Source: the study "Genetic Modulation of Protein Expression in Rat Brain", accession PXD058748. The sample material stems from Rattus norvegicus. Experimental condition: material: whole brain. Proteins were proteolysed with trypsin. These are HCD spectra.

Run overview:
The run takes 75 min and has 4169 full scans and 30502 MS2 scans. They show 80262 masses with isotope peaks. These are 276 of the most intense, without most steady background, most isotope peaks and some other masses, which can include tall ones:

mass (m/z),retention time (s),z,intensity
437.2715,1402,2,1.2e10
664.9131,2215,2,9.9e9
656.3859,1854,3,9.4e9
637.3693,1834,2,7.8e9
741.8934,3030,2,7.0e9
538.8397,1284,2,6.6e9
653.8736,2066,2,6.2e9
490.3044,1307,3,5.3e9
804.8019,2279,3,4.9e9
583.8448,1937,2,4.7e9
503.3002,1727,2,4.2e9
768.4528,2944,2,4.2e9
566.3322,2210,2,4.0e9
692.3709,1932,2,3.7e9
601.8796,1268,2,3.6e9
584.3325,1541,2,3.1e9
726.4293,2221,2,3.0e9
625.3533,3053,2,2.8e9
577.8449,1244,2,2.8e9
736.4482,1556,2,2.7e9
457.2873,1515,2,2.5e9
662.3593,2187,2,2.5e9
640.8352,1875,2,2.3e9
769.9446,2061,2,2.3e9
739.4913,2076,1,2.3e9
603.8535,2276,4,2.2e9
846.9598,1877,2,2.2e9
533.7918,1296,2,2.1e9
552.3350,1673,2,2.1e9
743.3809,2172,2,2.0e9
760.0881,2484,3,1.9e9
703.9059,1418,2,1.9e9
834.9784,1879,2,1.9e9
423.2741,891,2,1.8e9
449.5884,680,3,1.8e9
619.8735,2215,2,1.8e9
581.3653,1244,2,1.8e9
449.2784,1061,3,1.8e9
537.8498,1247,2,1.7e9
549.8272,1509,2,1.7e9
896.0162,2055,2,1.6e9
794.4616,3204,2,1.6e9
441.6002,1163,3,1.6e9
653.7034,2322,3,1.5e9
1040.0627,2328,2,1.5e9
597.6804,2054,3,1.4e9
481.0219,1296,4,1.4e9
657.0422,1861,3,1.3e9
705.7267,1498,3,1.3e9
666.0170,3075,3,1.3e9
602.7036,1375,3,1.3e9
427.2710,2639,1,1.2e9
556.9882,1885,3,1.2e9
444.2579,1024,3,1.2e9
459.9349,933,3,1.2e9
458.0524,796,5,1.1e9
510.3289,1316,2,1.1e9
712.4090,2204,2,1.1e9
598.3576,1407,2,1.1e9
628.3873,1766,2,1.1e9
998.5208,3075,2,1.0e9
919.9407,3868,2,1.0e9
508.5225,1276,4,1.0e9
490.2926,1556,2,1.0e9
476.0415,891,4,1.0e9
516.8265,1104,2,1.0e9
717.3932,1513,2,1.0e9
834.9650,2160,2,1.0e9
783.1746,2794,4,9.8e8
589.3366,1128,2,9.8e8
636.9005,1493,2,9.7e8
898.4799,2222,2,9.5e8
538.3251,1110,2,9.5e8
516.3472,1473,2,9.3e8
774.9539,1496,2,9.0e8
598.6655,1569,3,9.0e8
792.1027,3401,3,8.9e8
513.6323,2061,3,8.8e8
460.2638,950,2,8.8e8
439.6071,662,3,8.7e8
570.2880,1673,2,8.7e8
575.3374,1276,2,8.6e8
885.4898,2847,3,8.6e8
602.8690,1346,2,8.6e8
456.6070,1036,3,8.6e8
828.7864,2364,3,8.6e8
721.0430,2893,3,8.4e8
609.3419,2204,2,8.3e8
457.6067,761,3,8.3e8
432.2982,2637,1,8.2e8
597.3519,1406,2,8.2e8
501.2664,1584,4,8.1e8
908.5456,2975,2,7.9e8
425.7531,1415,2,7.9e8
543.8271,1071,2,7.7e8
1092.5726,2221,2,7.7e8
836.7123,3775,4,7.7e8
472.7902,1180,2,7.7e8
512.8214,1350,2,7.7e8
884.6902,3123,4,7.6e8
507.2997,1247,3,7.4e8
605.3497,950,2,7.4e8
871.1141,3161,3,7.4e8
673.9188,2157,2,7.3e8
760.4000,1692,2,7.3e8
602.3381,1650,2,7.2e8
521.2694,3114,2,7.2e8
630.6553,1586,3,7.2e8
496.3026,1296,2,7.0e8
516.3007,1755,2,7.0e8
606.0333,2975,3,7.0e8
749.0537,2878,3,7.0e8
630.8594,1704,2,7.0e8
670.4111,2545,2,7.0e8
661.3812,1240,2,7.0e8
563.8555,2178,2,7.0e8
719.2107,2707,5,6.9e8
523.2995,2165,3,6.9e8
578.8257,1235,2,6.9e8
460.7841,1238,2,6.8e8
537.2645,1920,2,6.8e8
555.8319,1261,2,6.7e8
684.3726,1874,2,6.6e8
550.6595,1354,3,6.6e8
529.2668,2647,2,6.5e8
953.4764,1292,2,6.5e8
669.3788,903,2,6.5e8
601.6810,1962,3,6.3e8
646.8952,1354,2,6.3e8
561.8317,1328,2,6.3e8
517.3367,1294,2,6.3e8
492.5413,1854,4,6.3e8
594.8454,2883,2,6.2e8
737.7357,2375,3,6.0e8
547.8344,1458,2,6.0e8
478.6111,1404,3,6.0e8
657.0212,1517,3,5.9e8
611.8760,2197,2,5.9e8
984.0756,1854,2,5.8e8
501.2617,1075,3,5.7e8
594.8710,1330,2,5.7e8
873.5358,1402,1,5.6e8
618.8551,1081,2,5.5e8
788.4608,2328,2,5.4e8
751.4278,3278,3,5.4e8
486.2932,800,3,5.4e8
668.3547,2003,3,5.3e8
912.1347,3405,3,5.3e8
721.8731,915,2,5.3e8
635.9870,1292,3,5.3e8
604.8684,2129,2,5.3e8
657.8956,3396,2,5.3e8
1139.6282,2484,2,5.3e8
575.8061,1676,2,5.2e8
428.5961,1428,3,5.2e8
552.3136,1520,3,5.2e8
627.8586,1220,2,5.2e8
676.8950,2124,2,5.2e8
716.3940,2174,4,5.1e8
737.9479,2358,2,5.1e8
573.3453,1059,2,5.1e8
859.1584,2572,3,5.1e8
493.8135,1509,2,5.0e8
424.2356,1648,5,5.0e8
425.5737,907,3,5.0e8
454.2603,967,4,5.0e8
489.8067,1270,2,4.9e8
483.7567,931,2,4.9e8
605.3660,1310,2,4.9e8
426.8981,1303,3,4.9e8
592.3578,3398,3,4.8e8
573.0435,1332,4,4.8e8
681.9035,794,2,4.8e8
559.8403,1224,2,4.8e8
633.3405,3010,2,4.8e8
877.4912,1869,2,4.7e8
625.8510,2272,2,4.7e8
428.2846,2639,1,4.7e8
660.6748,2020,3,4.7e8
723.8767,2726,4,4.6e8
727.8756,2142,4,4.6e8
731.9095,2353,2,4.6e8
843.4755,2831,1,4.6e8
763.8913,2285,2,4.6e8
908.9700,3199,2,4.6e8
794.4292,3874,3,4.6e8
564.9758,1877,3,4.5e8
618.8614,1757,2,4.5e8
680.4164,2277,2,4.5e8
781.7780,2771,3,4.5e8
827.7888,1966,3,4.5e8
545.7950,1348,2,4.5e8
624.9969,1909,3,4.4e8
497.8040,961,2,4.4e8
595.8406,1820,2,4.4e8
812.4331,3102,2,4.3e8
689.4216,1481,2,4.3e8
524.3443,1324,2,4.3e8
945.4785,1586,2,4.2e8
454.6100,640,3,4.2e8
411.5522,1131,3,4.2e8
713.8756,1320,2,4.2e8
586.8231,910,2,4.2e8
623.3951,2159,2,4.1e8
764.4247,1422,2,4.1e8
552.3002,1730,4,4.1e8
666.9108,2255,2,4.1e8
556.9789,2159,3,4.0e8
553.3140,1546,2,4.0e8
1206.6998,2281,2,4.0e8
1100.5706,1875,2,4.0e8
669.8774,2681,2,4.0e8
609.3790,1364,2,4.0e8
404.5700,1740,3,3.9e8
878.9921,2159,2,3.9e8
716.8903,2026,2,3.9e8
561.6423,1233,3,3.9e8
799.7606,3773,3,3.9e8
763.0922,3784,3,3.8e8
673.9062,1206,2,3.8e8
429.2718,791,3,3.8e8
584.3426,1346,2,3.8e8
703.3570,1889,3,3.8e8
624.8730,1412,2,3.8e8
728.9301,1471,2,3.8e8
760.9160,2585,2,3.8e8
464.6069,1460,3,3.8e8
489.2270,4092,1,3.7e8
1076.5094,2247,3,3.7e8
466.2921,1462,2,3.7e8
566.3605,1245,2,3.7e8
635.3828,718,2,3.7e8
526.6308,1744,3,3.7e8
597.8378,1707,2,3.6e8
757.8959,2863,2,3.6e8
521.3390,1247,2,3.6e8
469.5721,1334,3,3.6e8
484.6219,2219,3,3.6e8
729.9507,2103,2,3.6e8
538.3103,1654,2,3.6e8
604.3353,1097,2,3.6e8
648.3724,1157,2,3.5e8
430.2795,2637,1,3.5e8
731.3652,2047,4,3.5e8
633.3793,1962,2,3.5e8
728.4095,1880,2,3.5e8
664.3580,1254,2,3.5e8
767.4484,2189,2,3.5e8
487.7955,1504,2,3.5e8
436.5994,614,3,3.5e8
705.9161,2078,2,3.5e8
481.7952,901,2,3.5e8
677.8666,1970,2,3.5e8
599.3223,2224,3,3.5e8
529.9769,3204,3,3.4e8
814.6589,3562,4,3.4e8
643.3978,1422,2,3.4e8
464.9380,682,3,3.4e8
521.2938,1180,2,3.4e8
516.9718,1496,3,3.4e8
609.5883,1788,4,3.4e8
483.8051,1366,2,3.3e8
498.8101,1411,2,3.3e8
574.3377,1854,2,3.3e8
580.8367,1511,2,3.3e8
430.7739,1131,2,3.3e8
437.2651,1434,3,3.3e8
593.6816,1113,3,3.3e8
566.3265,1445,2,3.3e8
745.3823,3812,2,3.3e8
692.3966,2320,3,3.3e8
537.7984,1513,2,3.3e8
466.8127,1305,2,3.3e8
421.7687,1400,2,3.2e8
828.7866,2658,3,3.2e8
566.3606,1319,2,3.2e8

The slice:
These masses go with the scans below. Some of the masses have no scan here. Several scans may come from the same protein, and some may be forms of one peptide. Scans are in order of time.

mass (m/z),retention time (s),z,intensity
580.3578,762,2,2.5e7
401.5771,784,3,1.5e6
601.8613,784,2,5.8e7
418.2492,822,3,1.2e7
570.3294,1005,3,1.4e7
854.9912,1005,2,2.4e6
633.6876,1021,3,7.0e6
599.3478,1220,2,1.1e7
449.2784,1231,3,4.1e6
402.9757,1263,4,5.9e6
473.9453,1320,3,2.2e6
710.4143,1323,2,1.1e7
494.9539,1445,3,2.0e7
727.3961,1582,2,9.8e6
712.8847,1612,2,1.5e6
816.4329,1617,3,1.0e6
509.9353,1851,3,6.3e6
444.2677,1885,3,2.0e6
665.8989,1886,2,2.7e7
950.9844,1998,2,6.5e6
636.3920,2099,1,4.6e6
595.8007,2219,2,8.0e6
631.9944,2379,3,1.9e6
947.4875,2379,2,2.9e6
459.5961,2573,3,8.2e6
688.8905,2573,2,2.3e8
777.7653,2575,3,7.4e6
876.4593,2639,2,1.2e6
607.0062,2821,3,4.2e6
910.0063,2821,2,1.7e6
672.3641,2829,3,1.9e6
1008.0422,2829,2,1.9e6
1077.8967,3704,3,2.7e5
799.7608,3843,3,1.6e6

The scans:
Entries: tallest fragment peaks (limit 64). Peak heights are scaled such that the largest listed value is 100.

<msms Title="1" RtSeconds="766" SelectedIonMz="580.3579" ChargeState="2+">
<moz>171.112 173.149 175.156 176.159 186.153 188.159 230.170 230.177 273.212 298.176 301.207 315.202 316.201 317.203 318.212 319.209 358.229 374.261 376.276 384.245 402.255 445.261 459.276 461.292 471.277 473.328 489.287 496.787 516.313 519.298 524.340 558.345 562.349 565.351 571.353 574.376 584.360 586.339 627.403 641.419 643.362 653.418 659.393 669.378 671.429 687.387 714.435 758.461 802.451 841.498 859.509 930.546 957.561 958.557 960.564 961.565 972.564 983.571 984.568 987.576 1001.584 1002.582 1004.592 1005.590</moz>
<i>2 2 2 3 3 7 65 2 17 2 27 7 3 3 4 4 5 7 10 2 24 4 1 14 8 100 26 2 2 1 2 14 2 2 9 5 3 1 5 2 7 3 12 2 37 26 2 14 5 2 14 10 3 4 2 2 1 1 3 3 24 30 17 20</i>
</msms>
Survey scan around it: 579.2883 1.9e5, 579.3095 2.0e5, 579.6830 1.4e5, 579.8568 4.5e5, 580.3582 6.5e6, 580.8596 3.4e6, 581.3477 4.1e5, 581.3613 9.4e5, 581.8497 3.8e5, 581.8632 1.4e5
Matches:
1) [+229.1629]-ATSPTPK[+229.1629]	near certain, 99%
Protein: Protein bassoon (Bsn, O88778)
Marked peaks:
ion	m/z
cleaved tag	230.170
a1	273.212
b1	301.207
a2	374.261
y1	376.276
b2-H2O	384.245
b2	402.255
a3	461.292
b3-H2O	471.277
y2	473.328
b3	489.287
a4	558.345
parent-H2O++	571.353
y3	574.376
b4	586.339
y4-H2O	653.418
a5	659.393
b5-H2O	669.378
y4	671.429
b5	687.387
y5	758.461
y6-H2O	841.498
y6	859.509

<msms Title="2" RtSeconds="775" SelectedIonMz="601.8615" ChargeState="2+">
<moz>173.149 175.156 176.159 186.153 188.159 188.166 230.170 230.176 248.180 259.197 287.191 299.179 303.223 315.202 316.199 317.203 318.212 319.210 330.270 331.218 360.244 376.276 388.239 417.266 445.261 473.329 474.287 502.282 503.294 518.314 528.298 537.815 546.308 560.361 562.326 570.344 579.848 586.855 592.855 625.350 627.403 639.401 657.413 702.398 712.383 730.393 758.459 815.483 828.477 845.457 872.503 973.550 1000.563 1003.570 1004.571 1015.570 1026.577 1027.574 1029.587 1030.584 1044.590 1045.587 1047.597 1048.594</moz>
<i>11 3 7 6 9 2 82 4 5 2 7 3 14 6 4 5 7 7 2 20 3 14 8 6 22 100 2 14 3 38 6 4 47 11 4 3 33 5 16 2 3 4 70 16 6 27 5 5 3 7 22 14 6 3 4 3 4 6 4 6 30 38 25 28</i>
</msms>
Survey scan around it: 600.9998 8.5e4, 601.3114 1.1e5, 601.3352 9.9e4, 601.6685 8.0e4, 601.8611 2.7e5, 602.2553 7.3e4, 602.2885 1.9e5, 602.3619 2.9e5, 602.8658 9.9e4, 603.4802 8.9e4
Matches:
1) [+229.1629]-TGGTPSPK[+229.1629]	near certain, 99%
Protein: Protein bassoon (Bsn, O88778)
Marked peaks:
ion	m/z
cleaved tag	230.170
a1	303.223
b1	331.218
a2	360.244
y1	376.276
b2	388.239
a3	417.266
b3	445.261
y2	473.329
a4	518.314
b4-H2O	528.298
b4	546.308
y3	560.361
parent-H2O++	592.855
b5-H2O	625.350
y4-H2O	639.401
y4	657.413
a6	702.398
b6-H2O	712.383
b6	730.393
y5	758.459
y6	815.483
y7	872.503

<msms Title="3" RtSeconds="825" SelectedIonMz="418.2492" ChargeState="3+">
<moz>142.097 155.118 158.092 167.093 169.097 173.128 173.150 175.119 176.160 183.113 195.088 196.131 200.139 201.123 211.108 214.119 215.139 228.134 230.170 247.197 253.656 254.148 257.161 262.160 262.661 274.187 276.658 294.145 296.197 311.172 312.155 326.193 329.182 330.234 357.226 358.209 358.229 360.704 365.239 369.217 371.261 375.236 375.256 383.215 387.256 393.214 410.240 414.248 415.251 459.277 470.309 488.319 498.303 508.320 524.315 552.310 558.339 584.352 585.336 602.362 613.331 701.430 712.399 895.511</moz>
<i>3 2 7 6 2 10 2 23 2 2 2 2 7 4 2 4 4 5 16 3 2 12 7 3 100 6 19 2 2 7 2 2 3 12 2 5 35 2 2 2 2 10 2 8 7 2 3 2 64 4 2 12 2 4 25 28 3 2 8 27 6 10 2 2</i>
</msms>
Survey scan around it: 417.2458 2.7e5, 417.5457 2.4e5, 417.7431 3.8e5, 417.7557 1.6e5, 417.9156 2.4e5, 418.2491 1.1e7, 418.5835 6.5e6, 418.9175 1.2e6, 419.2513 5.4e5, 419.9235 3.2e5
Matches:
1) [+229.1629]-QGHVNLTVR	near certain, 99%
Protein: Membrane-associated guanylate kinase, WW and PDZ domain-containing protein 1 (Magi1, Q4L1J4)
Marked peaks:
ion	m/z
y1-NH3	158.092
internal GH-CO	167.093
internal TV-CO	173.128
y1	175.119
internal TV-H2O	183.113
internal GH	195.088
internal NL-CO	200.139
internal TV	201.123
internal VN	214.119
internal LT	215.139
internal NL	228.134
cleaved tag	230.170
y2-NH3	257.161
y2	274.187
b3++	276.658
internal NLT-H2O	311.172
b4++	326.193
internal NLT	329.182
a1	330.234
y3-H2O	357.226
y3-NH3	358.209
b1	358.229
y3	375.236
b5++	383.215
a2	387.256
b2	415.251
y4-H2O	470.309
y4	488.319
a3	524.315
b3	552.310
y5-H2O	584.352
y5-NH3	585.336
y5	602.362
y6	701.430
y8	895.511

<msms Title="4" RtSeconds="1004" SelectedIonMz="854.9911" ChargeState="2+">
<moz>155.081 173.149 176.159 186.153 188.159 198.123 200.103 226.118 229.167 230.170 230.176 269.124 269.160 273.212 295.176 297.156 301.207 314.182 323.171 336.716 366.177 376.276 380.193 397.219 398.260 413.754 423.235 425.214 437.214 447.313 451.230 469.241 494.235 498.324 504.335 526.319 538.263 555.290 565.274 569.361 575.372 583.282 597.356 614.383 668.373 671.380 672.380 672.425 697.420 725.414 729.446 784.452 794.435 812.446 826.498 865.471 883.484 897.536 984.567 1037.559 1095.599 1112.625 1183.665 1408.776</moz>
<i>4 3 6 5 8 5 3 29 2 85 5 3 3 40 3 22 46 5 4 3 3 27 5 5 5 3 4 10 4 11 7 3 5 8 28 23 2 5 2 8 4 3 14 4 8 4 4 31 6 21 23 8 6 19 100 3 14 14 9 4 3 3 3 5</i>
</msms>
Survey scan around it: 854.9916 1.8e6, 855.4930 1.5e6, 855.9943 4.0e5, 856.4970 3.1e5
Matches:
1) [+229.1629]-APQAQSAPGPAGAK[+229.1629]	near certain, 99%
Protein: Protein bassoon (Bsn, O88778)
Marked peaks:
ion	m/z
internal PG	155.081
internal PQ-CO	198.123
internal QA	200.103
internal PQ	226.118
cleaved tag	230.170
a1	273.212
internal PQA	297.156
b1	301.207
internal APGP	323.171
y1	376.276
internal PGPAG	380.193
b2	398.260
y7++	413.754
internal PQAQ	425.214
y2	447.313
internal PGPAGA	451.230
a3	498.324
y3	504.335
b3	526.319
a4	569.361
y4	575.372
internal PQAQSA	583.282
b4	597.356
y5	672.425
a5	697.420
b5	725.414
y6	729.446
a6	784.452
b6-H2O	794.435
b6	812.446
y7	826.498
b7-H2O	865.471
b7	883.484
y8	897.536
y9	984.567
b9	1037.559
y10-NH3	1095.599
y10	1112.625
y11	1183.665
y13	1408.776

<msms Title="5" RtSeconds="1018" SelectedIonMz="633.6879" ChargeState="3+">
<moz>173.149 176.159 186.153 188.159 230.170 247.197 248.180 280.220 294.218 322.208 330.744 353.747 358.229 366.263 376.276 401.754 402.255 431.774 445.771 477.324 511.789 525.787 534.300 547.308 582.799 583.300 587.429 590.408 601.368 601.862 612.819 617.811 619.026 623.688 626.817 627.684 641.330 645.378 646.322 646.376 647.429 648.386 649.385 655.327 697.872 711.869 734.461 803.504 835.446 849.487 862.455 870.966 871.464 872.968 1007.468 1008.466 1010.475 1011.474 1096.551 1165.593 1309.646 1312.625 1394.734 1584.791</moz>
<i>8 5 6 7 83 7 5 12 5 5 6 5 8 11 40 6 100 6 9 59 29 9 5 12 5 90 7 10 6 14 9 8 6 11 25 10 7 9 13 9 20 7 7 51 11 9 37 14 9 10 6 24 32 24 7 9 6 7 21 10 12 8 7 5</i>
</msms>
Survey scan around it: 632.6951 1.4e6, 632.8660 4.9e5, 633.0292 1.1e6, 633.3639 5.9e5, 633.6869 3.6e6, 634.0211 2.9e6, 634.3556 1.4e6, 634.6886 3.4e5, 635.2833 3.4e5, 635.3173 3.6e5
Matches:
1) [+229.1629]-K[+229.1629]TDSC[+57.0215]DSGITK[+229.1629]	near certain, 99%
Protein: Voltage-gated delayed rectifier potassium channel KCNH1 (Kcnh1, Q63472) (or a close relative)
Marked peaks:
ion	m/z
cleaved tag	230.170
b1++	294.218
y1	376.276
b3++	402.255
b4++	445.771
y2	477.324
b5++	525.787
b6++	583.300
b1	587.429
y3	590.408
b7-H2O++	617.811
b7++	626.817
parent-H2O+++	627.684
b8-H2O++	646.322
y4	647.429
b8++	655.327
b9++	711.869
y5	734.461
b3	803.504
y6	849.487
y8	1096.551
b6	1165.593
b8	1309.646
y10	1312.625

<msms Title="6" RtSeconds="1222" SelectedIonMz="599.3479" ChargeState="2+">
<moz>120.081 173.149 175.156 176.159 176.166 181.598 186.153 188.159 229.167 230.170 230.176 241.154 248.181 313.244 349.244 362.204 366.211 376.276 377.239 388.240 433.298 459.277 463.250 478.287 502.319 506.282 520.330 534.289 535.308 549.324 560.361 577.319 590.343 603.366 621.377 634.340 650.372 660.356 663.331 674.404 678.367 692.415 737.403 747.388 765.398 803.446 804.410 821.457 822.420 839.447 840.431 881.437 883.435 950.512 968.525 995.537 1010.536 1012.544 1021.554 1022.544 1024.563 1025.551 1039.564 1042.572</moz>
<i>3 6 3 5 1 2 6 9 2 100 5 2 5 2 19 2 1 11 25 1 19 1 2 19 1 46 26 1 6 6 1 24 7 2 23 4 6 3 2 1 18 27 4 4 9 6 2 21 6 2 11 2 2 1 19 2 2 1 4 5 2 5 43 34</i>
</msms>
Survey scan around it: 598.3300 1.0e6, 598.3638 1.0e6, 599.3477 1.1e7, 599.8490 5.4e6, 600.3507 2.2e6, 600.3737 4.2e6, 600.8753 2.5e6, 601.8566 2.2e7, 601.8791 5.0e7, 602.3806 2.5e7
Matches:
1) [+229.1629]-FEATSGK[+229.1629]	near certain, 99%
Protein: ubiquitinyl hydrolase 1 (Usp24, A0A8I6A2B7)
Marked peaks:
ion	m/z
Imm-F	120.081
cleaved tag	230.170
a1	349.244
y1	376.276
b1	377.239
y2	433.298
a2	478.287
y3-H2O	502.319
b2	506.282
y3	520.330
a3	549.324
b3	577.319
parent-H2O++	590.343
y4-H2O	603.366
y4	621.377
a4	650.372
b4-H2O	660.356
y5-H2O	674.404
b4	678.367
y5	692.415
a5	737.403
b5-H2O	747.388
b5	765.398
y6-H2O	803.446
b6-H2O	804.410
y6	821.457
b6	822.420

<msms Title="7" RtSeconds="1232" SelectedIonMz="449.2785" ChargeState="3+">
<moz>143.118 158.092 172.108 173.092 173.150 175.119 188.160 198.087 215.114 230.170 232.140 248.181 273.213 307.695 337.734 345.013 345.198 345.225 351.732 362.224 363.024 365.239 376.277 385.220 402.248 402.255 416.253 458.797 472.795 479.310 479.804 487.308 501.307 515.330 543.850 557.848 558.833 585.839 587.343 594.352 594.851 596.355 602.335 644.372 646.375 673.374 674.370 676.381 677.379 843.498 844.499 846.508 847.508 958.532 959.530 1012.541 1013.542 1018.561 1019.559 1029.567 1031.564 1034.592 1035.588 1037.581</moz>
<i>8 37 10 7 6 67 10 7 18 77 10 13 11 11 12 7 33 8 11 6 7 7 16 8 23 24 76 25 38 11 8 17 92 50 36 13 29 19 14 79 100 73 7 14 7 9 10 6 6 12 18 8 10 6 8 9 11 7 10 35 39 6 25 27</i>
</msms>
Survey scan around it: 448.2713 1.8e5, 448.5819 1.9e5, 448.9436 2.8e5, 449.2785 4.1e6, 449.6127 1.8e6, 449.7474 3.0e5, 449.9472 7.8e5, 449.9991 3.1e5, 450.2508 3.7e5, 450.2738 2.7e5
Matches:
1) [+229.1629]-DK[+229.1629]ELGLGR	near certain, 99%
Protein: Calpain-1 catalytic subunit (Capn1, P97571)
Marked peaks:
ion	m/z
y1-NH3	158.092
y1	175.119
y2-NH3	215.114
cleaved tag	230.170
y2	232.140
b1	345.198
y3	345.225
b2++	351.732
y4-NH3	385.220
y4	402.248
b3++	416.253
b4++	472.795
b5++	501.307
y5	515.330
b6++	557.848
y6	644.372

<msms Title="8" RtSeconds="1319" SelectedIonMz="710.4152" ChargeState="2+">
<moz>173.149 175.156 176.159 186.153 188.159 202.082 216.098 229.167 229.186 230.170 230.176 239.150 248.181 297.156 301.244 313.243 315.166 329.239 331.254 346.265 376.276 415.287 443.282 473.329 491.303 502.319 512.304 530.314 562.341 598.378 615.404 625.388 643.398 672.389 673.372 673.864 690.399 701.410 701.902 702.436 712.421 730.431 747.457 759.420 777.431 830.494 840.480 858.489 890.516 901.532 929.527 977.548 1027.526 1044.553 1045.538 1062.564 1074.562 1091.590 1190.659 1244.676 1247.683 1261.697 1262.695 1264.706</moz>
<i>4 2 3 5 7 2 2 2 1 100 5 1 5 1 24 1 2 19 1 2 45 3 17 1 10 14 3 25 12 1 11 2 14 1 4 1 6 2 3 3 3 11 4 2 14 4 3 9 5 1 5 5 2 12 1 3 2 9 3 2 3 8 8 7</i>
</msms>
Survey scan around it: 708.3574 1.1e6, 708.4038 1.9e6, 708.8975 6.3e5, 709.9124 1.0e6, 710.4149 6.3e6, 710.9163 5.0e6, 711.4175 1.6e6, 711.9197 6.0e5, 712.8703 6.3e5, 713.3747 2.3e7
Matches:
1) [+229.1629]-VNSLSQADK[+229.1629]	near certain, 99%
Protein: Presequence protease, mitochondrial (Pitrm1, A0A0G2K6D5)
Marked peaks:
ion	m/z
internal NS	202.082
internal SQ	216.098
cleaved tag	230.170
internal NSL-H2O	297.156
a1	301.244
internal NSL	315.166
b1	329.239
y1	376.276
a2	415.287
b2	443.282
y2	491.303
a3	502.319
b3-H2O	512.304
b3	530.314
y3	562.341
a4	615.404
b4-H2O	625.388
b4	643.398
y4-H2O	672.389
y4-NH3	673.372
y4	690.399
parent-H2O++	701.410
parent-NH3++	701.902
a5	702.436
b5-H2O	712.421
b5	730.431
y5-H2O	759.420
y5	777.431
a6	830.494
b6-H2O	840.480
b6	858.489
y6	890.516
a7	901.532
b7	929.527
y7	977.548
b8-NH3	1027.526
b8	1044.553
y8-NH3	1074.562
y8	1091.590

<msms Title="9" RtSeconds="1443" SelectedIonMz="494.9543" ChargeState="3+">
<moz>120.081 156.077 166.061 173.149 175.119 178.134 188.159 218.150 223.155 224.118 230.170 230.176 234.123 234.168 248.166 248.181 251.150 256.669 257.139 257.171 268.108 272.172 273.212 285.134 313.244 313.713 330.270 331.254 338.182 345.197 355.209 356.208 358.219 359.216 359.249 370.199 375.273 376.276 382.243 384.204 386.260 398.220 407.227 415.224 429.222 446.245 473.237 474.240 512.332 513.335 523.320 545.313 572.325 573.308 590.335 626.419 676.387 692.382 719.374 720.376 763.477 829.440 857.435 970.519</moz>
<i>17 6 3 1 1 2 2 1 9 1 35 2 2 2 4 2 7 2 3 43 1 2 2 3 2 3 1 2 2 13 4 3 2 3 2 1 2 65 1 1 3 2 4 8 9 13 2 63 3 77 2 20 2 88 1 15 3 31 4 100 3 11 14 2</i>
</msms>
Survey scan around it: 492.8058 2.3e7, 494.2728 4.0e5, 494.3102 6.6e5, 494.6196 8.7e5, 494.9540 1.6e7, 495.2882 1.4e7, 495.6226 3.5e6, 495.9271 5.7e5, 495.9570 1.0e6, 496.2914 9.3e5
Matches:
1) [+229.1629]-DEVFHIHK[+229.1629]	near certain, 99%
Protein: Nck-associated protein 1 (Nckap1, P55161)
Marked peaks:
ion	m/z
Imm-F	120.081
internal HI-CO	223.155
cleaved tag	230.170
internal HI	251.150
internal FH-CO	257.139
y2++	257.171
internal FH	285.134
y3++	313.713
b1	345.197
y1-NH3	359.249
y1	376.276
y4++	382.243
internal VFH	384.204
internal FHI	398.220
b5++	429.222
a2	446.245
b2	474.240
y2	513.335
a3	545.313
b3	573.308
y3	626.419
a4	692.382
b4	720.376
y4	763.477
a5	829.440
b5	857.435
b6	970.519

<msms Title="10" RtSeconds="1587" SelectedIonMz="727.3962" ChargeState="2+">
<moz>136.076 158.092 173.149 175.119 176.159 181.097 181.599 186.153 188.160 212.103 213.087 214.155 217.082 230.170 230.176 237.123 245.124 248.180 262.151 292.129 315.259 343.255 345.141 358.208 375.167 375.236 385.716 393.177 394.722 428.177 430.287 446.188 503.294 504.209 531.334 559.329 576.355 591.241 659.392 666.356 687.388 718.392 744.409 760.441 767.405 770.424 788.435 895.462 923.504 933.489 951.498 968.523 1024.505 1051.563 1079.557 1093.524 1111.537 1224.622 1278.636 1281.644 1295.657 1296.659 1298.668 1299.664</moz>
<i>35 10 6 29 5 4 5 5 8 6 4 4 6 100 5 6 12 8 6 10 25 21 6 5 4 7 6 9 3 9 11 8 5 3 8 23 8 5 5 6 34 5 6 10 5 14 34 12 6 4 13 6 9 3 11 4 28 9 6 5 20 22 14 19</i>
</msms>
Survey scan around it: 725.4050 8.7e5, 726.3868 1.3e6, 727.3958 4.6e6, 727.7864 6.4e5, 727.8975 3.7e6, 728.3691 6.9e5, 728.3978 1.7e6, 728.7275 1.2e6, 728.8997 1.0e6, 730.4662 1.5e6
Matches:
1) [+229.1629]-ISEQTYQLSR	near certain, 99%
Protein: Syntaxin-binding protein 1 (Stxbp1, P61765)
Marked peaks:
ion	m/z
Imm-Y	136.076
y1-NH3	158.092
y1	175.119
internal SE	217.082
cleaved tag	230.170
y2-NH3	245.124
y2	262.151
internal YQ	292.129
a1	315.259
b1	343.255
internal SEQ	345.141
y3-NH3	358.208
internal QTY-H2O	375.167
y3	375.236
internal QTY	393.177
b2	430.287
internal SEQT	446.188
y4	503.294
a3	531.334
b3	559.329
a4	659.392
y5	666.356
b4	687.388
parent-H2O++	718.392
a5	760.441
y6	767.405
b5-H2O	770.424
b5	788.435
y7	895.462
a6	923.504
b6-H2O	933.489
b6	951.498
y8	1024.505
a7	1051.563
b7	1079.557
y9-H2O	1093.524
y9	1111.537

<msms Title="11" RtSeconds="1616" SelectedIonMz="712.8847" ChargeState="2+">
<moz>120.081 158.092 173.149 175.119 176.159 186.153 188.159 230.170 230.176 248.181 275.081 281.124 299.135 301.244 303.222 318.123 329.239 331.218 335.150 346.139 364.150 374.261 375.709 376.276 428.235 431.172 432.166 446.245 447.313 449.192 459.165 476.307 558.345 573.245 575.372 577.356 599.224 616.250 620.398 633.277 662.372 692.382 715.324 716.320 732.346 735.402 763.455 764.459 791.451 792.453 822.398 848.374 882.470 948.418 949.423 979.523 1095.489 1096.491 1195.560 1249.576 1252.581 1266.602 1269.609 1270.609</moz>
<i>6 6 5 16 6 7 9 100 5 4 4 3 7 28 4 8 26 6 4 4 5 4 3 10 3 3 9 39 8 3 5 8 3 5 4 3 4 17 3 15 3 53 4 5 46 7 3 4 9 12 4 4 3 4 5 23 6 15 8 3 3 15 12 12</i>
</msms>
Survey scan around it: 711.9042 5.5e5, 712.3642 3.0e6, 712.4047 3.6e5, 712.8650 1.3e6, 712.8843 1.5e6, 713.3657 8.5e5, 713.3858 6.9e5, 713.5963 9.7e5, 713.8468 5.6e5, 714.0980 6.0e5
Matches:
1) [+229.1629]-TDPFC[+57.0215]QAK[+229.1629]	near certain, 99%
Protein: Bis(monoacylglycero)phosphate synthase CLN5 (Cln5, A0A1W2Q672)
Marked peaks:
ion	m/z
Imm-F	120.081
cleaved tag	230.170
a1	303.222
b1	331.218
y1	376.276
b2-H2O	428.235
b2	446.245
y2	447.313
y3-NH3	558.345
y3	575.372
y4	735.402
y5	882.470
y6	979.523
Looks chimeric with: [+229.1629]-VFTDVPSNC[+57.0215]R, 2+, precursor 712.36. Ions: y1 175.119, y2 335.150, y3 449.192, b2 476.307, b3 577.356, y5 633.277, b4 692.382, y6 732.346, b5 791.451, y8 948.418, y9 1095.489

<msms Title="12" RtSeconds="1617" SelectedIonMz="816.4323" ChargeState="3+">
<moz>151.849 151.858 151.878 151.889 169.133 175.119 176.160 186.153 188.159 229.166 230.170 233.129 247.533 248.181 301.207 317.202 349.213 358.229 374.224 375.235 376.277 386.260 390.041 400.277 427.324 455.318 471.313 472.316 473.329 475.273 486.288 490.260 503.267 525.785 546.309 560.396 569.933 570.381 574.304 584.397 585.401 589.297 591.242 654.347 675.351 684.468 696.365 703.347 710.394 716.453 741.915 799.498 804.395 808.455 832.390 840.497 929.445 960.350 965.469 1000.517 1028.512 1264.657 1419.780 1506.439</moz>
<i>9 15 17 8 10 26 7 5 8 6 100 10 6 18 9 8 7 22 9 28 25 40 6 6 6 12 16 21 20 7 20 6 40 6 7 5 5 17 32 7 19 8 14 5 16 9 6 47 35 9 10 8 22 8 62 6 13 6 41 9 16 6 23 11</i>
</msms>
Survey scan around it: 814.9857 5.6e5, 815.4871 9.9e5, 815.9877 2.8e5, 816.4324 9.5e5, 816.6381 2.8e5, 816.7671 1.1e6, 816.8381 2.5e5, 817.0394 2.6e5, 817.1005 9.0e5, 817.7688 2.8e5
Matches:
1) [+229.1629]-SGEAEEPVPK[+229.1629]PYSQDLSR	near certain, 99%
Protein: Protein bassoon (Bsn, O88778)
Marked peaks:
ion	m/z
y1	175.119
cleaved tag	230.170
b1	317.202
b2	374.224
y3	375.235
a3	475.273
y4	490.260
b3	503.267
a4	546.309
b4	574.304
internal PYSQD	591.242
a5	675.351
b5	703.347
y10++	710.394
b10++	741.915
a6	804.395
y12++	808.455
b6	832.390
b7	929.445
y8	965.469
a8	1000.517
b8	1028.512
y10	1419.780

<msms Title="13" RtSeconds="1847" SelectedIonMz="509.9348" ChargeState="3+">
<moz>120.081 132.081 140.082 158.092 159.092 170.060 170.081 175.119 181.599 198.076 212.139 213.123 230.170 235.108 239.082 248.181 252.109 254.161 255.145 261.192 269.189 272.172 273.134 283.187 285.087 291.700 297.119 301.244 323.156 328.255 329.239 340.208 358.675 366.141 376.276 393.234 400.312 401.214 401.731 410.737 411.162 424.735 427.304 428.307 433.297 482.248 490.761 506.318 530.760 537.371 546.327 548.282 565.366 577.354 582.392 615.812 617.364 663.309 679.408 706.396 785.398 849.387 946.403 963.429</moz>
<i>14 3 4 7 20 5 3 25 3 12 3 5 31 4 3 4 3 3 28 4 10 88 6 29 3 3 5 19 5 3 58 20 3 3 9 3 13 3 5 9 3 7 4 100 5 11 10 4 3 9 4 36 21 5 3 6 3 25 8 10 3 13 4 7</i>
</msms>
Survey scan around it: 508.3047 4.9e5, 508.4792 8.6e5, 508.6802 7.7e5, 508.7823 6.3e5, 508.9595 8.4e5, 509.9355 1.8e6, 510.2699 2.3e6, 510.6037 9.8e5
Matches:
1) [+229.1629]-VVHNWDFEPR	near certain, 99%
Protein: Differentially expressed in FDCP 8 homolog (Def8, Q4V8I4)
Marked peaks:
ion	m/z
Imm-F	120.081
y1-NH3	158.092
Imm-W	159.092
y1	175.119
cleaved tag	230.170
internal HN	252.109
y2-H2O	254.161
y2-NH3	255.145
y2	272.172
b3++	283.187
a1	301.244
y5-H2O++	323.156
b1	329.239
b4++	340.208
a2	400.312
y3	401.214
b5-NH3++	424.735
b2	428.307
b6-NH3++	482.248
b6++	490.761
a3	537.371
y4	548.282
b3	565.366
y5	663.309
b4	679.408
y6	849.387
y7-NH3	946.403
y7	963.429

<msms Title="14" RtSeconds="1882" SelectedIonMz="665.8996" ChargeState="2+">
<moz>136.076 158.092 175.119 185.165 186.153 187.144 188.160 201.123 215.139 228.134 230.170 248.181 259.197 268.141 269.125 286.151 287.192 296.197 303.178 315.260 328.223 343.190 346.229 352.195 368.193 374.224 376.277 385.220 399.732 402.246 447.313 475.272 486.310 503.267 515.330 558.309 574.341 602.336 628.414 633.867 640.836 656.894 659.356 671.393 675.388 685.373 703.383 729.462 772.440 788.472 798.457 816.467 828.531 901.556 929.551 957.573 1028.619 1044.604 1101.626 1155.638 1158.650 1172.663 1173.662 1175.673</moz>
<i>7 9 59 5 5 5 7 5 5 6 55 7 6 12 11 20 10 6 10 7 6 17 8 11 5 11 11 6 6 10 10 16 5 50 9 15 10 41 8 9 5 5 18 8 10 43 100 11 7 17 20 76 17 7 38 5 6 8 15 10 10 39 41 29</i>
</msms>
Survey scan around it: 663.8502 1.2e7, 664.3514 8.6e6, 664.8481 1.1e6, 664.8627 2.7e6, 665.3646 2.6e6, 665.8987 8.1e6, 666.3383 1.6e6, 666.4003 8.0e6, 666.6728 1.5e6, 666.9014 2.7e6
Matches:
1) [+229.1629]-GSEVTLLVQR	near certain, 99%
Protein: Membrane-associated guanylate kinase, WW and PDZ domain-containing protein 1 (Magi1, Q4L1J4)
Marked peaks:
ion	m/z
y1-NH3	158.092
y1	175.119
internal TL-CO	187.144
internal VT	201.123
internal TL	215.139
internal VQ	228.134
cleaved tag	230.170
a1	259.197
y2-NH3	286.151
b1	287.192
y2	303.178
internal TLL	328.223
a2	346.229
b2	374.224
y3-NH3	385.220
y3	402.246
a3	475.272
b3	503.267
y4	515.330
a4	574.341
b4	602.336
y5	628.414
parent-H2O++	656.894
a5	675.388
b5-H2O	685.373
b5	703.383
y6	729.462
a6	788.472
b6-H2O	798.457
b6	816.467
y7	828.531
a7	901.556
b7	929.551
y8	957.573
b8	1028.619
y9	1044.604

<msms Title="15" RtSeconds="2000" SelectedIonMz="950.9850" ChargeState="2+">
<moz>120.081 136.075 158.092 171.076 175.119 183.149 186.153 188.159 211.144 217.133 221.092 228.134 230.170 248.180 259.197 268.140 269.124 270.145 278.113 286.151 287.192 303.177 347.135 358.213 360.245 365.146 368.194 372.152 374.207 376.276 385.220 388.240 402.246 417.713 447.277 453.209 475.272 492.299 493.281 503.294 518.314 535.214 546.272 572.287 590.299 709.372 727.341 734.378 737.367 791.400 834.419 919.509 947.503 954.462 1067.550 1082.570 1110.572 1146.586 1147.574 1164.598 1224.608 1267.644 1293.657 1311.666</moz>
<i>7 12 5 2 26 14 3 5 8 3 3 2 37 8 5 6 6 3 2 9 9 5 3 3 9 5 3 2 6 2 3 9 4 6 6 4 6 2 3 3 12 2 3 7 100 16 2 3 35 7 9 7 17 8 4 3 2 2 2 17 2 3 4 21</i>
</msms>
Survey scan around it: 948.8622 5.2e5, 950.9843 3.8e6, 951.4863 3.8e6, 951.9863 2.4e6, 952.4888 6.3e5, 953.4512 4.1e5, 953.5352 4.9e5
Matches:
1) [+229.1629]-GTSDFPLYGGSSTVQR	near certain, 99%
Protein: Alsin (Als2, P0C5Y8)
Marked peaks:
ion	m/z
Imm-F	120.081
Imm-Y	136.075
y1-NH3	158.092
y1	175.119
internal PL-CO	183.149
internal PL	211.144
internal YG	221.092
internal VQ	228.134
cleaved tag	230.170
a1	259.197
internal YGG	278.113
y2-NH3	286.151
b1	287.192
y2	303.177
internal FPL	358.213
a2	360.245
internal YGGS	365.146
internal PLY	374.207
y3-NH3	385.220
b2	388.240
y3	402.246
a3	447.277
b3	475.272
y4	503.294
b4-H2O	572.287
b4	590.299
a5	709.372
y7	734.378
b5	737.367
y8	791.400
b6	834.419
a7	919.509
b7	947.503
y9	954.462
y10	1067.550
a8	1082.570
b8	1110.572
y11-H2O	1146.586
y11-NH3	1147.574
y11	1164.598
b10	1224.608

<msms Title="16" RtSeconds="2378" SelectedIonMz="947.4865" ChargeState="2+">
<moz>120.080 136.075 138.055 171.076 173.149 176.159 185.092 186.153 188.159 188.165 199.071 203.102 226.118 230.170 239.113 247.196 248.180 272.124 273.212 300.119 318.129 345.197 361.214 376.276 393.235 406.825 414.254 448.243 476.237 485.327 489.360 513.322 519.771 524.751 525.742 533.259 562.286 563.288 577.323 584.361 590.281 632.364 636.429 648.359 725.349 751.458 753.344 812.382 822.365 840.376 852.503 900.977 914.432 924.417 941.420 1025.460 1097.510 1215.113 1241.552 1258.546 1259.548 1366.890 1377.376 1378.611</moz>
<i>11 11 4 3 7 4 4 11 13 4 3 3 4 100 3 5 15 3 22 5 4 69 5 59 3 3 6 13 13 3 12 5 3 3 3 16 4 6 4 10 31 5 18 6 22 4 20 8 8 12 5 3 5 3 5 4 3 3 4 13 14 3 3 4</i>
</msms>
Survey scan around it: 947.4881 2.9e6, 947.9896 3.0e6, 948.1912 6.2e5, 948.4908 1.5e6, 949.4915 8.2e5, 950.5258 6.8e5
Matches:
1) [+229.1629]-DMGGYSTTTDFIK[+229.1629]	near certain, 99%
Protein: Isocitrate dehydrogenase [NAD] subunit beta, mitochondrial (Idh3B, Q68FX0)
Marked peaks:
ion	m/z
Imm-F	120.080
Imm-Y	136.075
internal TT-H2O	185.092
internal TT	203.102
cleaved tag	230.170
internal TTD-H2O	300.119
internal TTD	318.129
b1	345.197
y1	376.276
a2	448.243
b2	476.237
y2	489.360
b3	533.259
a4	562.286
b4	590.281
y3	636.429
a5	725.349
y4	751.458
b5	753.344
a6	812.382
b6-H2O	822.365
b6	840.376
y5	852.503
b7	941.420
b10	1258.546
b10 13C	1259.548

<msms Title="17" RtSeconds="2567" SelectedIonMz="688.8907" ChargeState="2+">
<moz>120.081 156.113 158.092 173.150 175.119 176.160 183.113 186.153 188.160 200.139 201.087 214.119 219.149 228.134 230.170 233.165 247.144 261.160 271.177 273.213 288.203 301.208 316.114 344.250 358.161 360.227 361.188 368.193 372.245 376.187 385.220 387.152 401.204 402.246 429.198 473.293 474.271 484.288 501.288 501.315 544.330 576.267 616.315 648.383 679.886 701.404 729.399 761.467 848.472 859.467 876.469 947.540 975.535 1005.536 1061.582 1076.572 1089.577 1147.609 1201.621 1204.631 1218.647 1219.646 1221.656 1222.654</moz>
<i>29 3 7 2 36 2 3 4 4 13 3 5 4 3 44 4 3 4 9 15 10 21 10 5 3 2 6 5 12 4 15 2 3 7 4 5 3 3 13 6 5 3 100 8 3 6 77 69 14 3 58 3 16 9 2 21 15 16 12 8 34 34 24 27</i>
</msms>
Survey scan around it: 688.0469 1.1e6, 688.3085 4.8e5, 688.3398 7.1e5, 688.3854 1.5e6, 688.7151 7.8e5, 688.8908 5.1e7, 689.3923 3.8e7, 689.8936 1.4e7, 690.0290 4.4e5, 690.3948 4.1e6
Matches:
1) [+229.1629]-AAEDLFVNIR	near certain, 99%
Protein: Nck-associated protein 1 (Nckap1, P55161)
Marked peaks:
ion	m/z
Imm-F	120.081
y1-NH3	158.092
y1	175.119
internal NI-CO	200.139
internal AE	201.087
internal VN	214.119
internal FV-CO	219.149
internal NI	228.134
cleaved tag	230.170
internal LF-CO	233.165
internal FV	247.144
internal LF	261.160
y2-NH3	271.177
a1	273.213
y2	288.203
b1	301.208
internal AED	316.114
a2	344.250
internal EDL	358.161
internal LFV	360.227
internal FVN	361.188
b2	372.245
internal DLF	376.187
y3-NH3	385.220
y3	402.246
internal AEDL	429.198
a3	473.293
internal LFVN	474.271
y4-NH3	484.288
b3	501.288
y4	501.315
b4	616.315
y5	648.383
parent-H2O++	679.886
a5	701.404
b5	729.399
y6	761.467
a6	848.472
y7-NH3	859.467
b6	876.469
a7	947.540
b7	975.535
y8	1005.536
a8	1061.582
y9	1076.572
b8	1089.577

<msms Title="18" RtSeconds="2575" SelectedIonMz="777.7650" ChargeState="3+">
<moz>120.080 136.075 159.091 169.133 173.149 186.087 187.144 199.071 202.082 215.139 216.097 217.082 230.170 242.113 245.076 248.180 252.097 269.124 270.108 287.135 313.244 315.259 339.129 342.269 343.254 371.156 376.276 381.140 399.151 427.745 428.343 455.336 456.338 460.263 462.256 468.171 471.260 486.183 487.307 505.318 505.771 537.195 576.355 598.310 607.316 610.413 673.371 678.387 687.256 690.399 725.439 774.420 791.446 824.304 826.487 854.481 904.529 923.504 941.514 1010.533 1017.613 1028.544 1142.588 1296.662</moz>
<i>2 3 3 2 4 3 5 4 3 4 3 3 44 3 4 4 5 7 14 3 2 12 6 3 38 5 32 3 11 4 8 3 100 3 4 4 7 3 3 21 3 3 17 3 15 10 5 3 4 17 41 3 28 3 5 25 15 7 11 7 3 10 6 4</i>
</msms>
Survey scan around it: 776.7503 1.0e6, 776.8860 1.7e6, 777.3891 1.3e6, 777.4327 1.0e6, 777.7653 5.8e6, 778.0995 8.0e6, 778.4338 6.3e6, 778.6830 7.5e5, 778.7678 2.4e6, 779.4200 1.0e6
Matches:
1) [+229.1629]-IIPGDESSNATLLTNAEK[+229.1629]	near certain, 99%
Protein: Membrane-associated guanylate kinase, WW and PDZ domain-containing protein 1 (Magi1, Q4L1J4)
Marked peaks:
ion	m/z
internal NA	186.087
internal TL-CO	187.144
internal ES-H2O	199.071
internal SN	202.082
internal TL	215.139
internal TN	216.097
internal ES	217.082
cleaved tag	230.170
internal DE	245.076
internal NAT-H2O	269.124
internal PGD	270.108
internal NAT	287.135
a1	315.259
b1	343.254
y1	376.276
internal PGDE	399.151
a2	428.343
b2	456.338
internal PGDES	486.183
y2-H2O	487.307
y2	505.318
y3	576.355
b4	610.413
y4-NH3	673.371
y4	690.399
b5	725.439
y5-NH3	774.420
y5	791.446
a6	826.487
b6	854.481
y6	904.529
b7-H2O	923.504
b7	941.514
b8-H2O	1010.533
y7	1017.613
b8	1028.544
b9	1142.588
b11-H2O	1296.662

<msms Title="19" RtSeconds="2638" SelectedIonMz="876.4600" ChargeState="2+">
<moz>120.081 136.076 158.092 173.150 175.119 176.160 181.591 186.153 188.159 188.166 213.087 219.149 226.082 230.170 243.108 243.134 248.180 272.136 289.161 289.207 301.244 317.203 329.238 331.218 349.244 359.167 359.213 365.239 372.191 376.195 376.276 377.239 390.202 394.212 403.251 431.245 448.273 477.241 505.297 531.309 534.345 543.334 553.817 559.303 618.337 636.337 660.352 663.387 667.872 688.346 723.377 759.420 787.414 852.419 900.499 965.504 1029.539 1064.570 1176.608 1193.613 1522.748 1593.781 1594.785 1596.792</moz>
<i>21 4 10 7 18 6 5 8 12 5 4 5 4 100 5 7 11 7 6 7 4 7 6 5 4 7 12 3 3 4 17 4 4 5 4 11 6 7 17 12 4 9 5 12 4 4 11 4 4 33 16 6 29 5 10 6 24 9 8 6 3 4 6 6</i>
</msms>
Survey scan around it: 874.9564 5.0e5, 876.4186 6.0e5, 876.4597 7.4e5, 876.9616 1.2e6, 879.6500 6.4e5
Matches:
1) [+229.1629]-SNQEVLEFVTSGGR	near certain, 99%
Protein: Tyrosine-protein kinase receptor (Alk, F1LRZ0)
Marked peaks:
ion	m/z
Imm-F	120.081
y1-NH3	158.092
y1	175.119
cleaved tag	230.170
internal NQ	243.108
internal LE	243.134
y3-NH3	272.136
y3	289.161
a1	289.207
b1	317.203
y4-NH3	359.167
internal LEF-H2O	372.191
y4	376.195
internal LEF	390.202
a2	403.251
b2	431.245
y5	477.241
a3	531.309
b3	559.303
a4	660.352
b4	688.346
y7	723.377
a5	759.420
b5	787.414
y8	852.419
b6	900.499
y9	965.504
b7	1029.539
y10	1064.570
b8	1176.608
y11	1193.613

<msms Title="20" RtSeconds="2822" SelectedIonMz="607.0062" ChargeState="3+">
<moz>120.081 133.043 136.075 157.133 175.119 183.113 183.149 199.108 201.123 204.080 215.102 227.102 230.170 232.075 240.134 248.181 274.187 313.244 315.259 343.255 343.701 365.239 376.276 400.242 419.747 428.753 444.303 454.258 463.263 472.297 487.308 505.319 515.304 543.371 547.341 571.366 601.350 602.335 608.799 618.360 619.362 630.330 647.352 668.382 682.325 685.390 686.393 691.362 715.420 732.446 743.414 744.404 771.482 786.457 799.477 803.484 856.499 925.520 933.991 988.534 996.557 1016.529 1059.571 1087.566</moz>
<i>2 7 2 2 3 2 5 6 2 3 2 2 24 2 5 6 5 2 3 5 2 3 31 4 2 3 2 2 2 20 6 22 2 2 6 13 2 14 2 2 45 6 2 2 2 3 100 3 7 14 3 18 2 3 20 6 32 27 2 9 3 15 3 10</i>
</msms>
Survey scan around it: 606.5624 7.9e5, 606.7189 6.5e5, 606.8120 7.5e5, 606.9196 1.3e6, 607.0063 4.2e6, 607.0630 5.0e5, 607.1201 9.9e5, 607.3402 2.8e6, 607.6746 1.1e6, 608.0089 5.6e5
Matches:
1) [+229.1629]-LEVDLGC[+57.0215]ALNEK[+229.1629]	near certain, 99%
Protein: Golgin subfamily A member 4 (Golga4, Q5U4E6)
Marked peaks:
ion	m/z
Imm-C(cam)	133.043
internal C[+57.0215]A-CO	204.080
internal VD	215.102
cleaved tag	230.170
internal C[+57.0215]A	232.075
a1	315.259
b1	343.255
y1	376.276
a2	444.303
b2	472.297
y2-H2O	487.308
y2	505.319
a3	543.371
b3	571.366
y3-H2O	601.350
y3-NH3	602.335
y3	619.362
b4-H2O	668.382
b4	686.393
y4-NH3	715.420
y4	732.446
a5	771.482
y5-NH3	786.457
b5	799.477
y5	803.484
b6	856.499
a7	988.534
b7	1016.529
a8	1059.571
b8	1087.566

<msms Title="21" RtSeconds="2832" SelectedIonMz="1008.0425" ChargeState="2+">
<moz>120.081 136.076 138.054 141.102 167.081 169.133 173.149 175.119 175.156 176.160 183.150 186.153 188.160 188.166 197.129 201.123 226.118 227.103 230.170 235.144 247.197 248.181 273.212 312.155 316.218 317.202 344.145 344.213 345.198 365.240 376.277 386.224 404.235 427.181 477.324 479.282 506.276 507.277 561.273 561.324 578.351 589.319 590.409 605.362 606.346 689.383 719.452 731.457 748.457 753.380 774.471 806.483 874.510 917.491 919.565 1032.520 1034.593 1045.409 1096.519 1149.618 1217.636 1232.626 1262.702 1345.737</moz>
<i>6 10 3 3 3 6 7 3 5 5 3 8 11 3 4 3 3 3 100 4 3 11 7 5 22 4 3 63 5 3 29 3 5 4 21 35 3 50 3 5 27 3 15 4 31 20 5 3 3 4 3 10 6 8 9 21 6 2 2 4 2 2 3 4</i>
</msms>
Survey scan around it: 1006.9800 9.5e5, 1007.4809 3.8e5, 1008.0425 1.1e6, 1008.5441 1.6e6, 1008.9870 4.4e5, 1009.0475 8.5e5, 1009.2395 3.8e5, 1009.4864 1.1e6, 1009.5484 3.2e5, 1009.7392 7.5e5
Matches:
1) [+229.1629]-NYVM[+15.9949]IDDISELTK[+229.1629]	near certain, 99%
Protein: Protein bassoon (Bsn, O88778)
Marked peaks:
ion	m/z
Imm-Y	136.076
internal IS	201.123
cleaved tag	230.170
a1	316.218
internal IDD	344.145
b1	344.213
y1	376.277
y2	477.324
a2	479.282
b2	507.277
a3	578.351
b3-NH3	589.319
y3	590.409
b3	606.346
b4-CH4SO	689.383
y4	719.452
b4	753.380
y5	806.483
b6-CH4SO	917.491
y6	919.565
b7-CH4SO	1032.520
y7	1034.593
b7	1096.519
y8	1149.618
y9	1262.702
y10-CH4SO	1345.737

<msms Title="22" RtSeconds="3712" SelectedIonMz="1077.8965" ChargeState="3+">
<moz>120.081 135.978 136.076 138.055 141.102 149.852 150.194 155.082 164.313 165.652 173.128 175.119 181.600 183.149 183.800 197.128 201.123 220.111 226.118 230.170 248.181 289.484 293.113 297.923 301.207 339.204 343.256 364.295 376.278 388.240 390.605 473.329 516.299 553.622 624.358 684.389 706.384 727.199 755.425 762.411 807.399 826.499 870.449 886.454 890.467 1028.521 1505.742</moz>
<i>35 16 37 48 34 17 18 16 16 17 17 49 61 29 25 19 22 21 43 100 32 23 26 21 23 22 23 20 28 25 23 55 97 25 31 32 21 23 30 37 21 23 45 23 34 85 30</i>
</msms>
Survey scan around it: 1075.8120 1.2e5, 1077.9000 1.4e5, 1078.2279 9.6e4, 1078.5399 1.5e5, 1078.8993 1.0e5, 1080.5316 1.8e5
Matches:
1) [+229.1629]-ASQPAADGTPAGLGATVYEEILQTSQSIAR	very likely, 90%
Protein: Protein bassoon (Bsn, O88778)
Marked peaks:
ion	m/z
Imm-Y	136.076
y1	175.119
internal PAG	226.118
cleaved tag	230.170
b1	301.207
internal PAGL	339.204
b2	388.240
b3	516.299
b5	684.389
b6	755.425
y7	762.411
b7	870.449
y8	890.467
b9	1028.521

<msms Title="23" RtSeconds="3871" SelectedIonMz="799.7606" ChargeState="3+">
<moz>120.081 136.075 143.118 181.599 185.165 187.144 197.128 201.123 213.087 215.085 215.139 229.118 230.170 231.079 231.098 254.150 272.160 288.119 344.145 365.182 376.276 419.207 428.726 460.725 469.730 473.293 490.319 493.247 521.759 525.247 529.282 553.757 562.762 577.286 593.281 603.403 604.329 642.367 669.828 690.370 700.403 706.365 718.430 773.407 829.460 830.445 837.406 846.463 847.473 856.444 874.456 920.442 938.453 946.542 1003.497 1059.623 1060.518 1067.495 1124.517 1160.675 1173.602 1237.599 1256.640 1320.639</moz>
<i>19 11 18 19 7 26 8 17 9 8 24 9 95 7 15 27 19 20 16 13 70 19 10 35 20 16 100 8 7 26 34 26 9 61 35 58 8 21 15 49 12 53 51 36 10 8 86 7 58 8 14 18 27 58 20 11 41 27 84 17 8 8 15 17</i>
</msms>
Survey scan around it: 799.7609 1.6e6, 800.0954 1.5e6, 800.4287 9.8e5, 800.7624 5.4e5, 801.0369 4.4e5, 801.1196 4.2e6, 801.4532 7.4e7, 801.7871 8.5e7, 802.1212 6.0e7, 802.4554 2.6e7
Matches:
1) [+229.1629]-M[+15.9949]TDIMTEGITIVEDINK[+229.1629]	toss-up, 60%
2) [+229.1629]-MTDIM[+15.9949]TEGITIVEDINK[+229.1629]	long shot, 35%
These differ only in where the modification sits.
Protein: Syntaxin-binding protein 1 (Stxbp1, P61765)
Marked peaks for the leading candidate:
ion	m/z
internal IT-CO	187.144
internal IT-H2O	197.128
internal DI-CO	201.123
internal TE-H2O	213.087
internal IT	215.139
internal DI	229.118
cleaved tag	230.170
internal TE	231.098
internal GIT-H2O	254.150
internal GIT	272.160
internal TEG	288.119
internal VED	344.145
y1	376.276
y2-NH3	473.293
y2	490.319
b3-CH4SO	529.282
b3	593.281
y3	603.403
b4-CH4SO	642.367
b4	706.365
y4	718.430
b5-CH4SO	773.407
y5-H2O	829.460
y5-NH3	830.445
b5	837.406
y13++	846.463
y5	847.473
b6-CH4SO	874.456
b6-H2O	920.442
b6	938.453
y6	946.542
b7-CH4SO	1003.497
y7	1059.623
b8-CH4SO	1060.518
b7	1067.495
b8	1124.517
y8	1160.675
b9-CH4SO	1173.602
b9	1237.599
b10-H2O	1320.639

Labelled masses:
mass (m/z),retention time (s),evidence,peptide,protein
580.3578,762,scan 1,[+229.1629]-ATSPTPK[+229.1629],Bsn
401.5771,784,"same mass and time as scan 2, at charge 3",[+229.1629]-TGGTPSPK[+229.1629],Bsn
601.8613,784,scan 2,[+229.1629]-TGGTPSPK[+229.1629],Bsn
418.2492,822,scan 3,[+229.1629]-QGHVNLTVR,Magi1
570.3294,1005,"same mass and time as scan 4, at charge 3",[+229.1629]-APQAQSAPGPAGAK[+229.1629],Bsn
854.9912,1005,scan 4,[+229.1629]-APQAQSAPGPAGAK[+229.1629],Bsn
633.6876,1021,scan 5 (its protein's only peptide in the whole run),[+229.1629]-K[+229.1629]TDSC[+57.0215]DSGITK[+229.1629],Kcnh1 (or a close relative) (rests on one peptide)
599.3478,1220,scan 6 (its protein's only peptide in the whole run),[+229.1629]-FEATSGK[+229.1629],Usp24 (rests on one peptide)
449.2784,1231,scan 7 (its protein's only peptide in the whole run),[+229.1629]-DK[+229.1629]ELGLGR,Capn1 (rests on one peptide)
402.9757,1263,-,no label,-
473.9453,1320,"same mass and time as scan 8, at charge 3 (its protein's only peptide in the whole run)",[+229.1629]-VNSLSQADK[+229.1629],Pitrm1 (rests on one peptide)
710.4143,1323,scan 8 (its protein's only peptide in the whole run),[+229.1629]-VNSLSQADK[+229.1629],Pitrm1 (rests on one peptide)
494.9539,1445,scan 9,[+229.1629]-DEVFHIHK[+229.1629],Nckap1
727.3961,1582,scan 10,[+229.1629]-ISEQTYQLSR,Stxbp1
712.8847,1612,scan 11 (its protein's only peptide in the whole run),[+229.1629]-TDPFC[+57.0215]QAK[+229.1629],Cln5 (rests on one peptide)
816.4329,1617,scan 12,[+229.1629]-SGEAEEPVPK[+229.1629]PYSQDLSR,Bsn
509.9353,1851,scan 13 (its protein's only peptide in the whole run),[+229.1629]-VVHNWDFEPR,Def8 (rests on one peptide)
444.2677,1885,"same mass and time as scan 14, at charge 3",[+229.1629]-GSEVTLLVQR,Magi1
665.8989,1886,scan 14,[+229.1629]-GSEVTLLVQR,Magi1
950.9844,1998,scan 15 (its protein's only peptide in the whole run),[+229.1629]-GTSDFPLYGGSSTVQR,Als2 (rests on one peptide)
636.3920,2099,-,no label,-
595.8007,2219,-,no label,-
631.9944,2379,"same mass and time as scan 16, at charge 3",[+229.1629]-DMGGYSTTTDFIK[+229.1629],Idh3B
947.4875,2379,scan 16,[+229.1629]-DMGGYSTTTDFIK[+229.1629],Idh3B
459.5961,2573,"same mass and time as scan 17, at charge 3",[+229.1629]-AAEDLFVNIR,Nckap1
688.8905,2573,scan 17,[+229.1629]-AAEDLFVNIR,Nckap1
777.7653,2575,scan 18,[+229.1629]-IIPGDESSNATLLTNAEK[+229.1629],Magi1
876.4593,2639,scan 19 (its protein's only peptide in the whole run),[+229.1629]-SNQEVLEFVTSGGR,Alk (rests on one peptide)
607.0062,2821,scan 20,[+229.1629]-LEVDLGC[+57.0215]ALNEK[+229.1629],Golga4
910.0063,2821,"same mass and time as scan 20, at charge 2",[+229.1629]-LEVDLGC[+57.0215]ALNEK[+229.1629],Golga4
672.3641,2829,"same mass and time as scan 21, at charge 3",[+229.1629]-NYVM[+15.9949]IDDISELTK[+229.1629],Bsn
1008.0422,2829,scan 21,[+229.1629]-NYVM[+15.9949]IDDISELTK[+229.1629],Bsn
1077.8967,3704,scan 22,[+229.1629]-ASQPAADGTPAGLGATVYEEILQTSQSIAR,Bsn
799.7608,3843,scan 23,[+229.1629]-M[+15.9949]TDIMTEGITIVEDINK[+229.1629] (site uncertain),Stxbp1

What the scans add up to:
- Scans 1, 2, 4, 12, 21 and 22: 6 peptides of Protein bassoon (Bsn, O88778). These scans cover residues 88-94, 429-436, 655-672, 1236-1265, 3224-3236 and 3871-3884 of its 3938 residues.
- Scans 3, 14 and 18: 3 peptides of Membrane-associated guanylate kinase, WW and PDZ domain-containing protein 1 (Magi1, Q4L1J4). These scans cover residues 711-720, 913-921 and 1089-1106 of its 1255 residues.
- Scans 9 and 17: 2 peptides of Nck-associated protein 1 (Nckap1, P55161). These scans cover residues 298-315 of its 1128 residues.
- Scans 10 and 23: 2 peptides of Syntaxin-binding protein 1 (Stxbp1, P61765). These scans cover residues 47-63 and 468-477 of its 594 residues.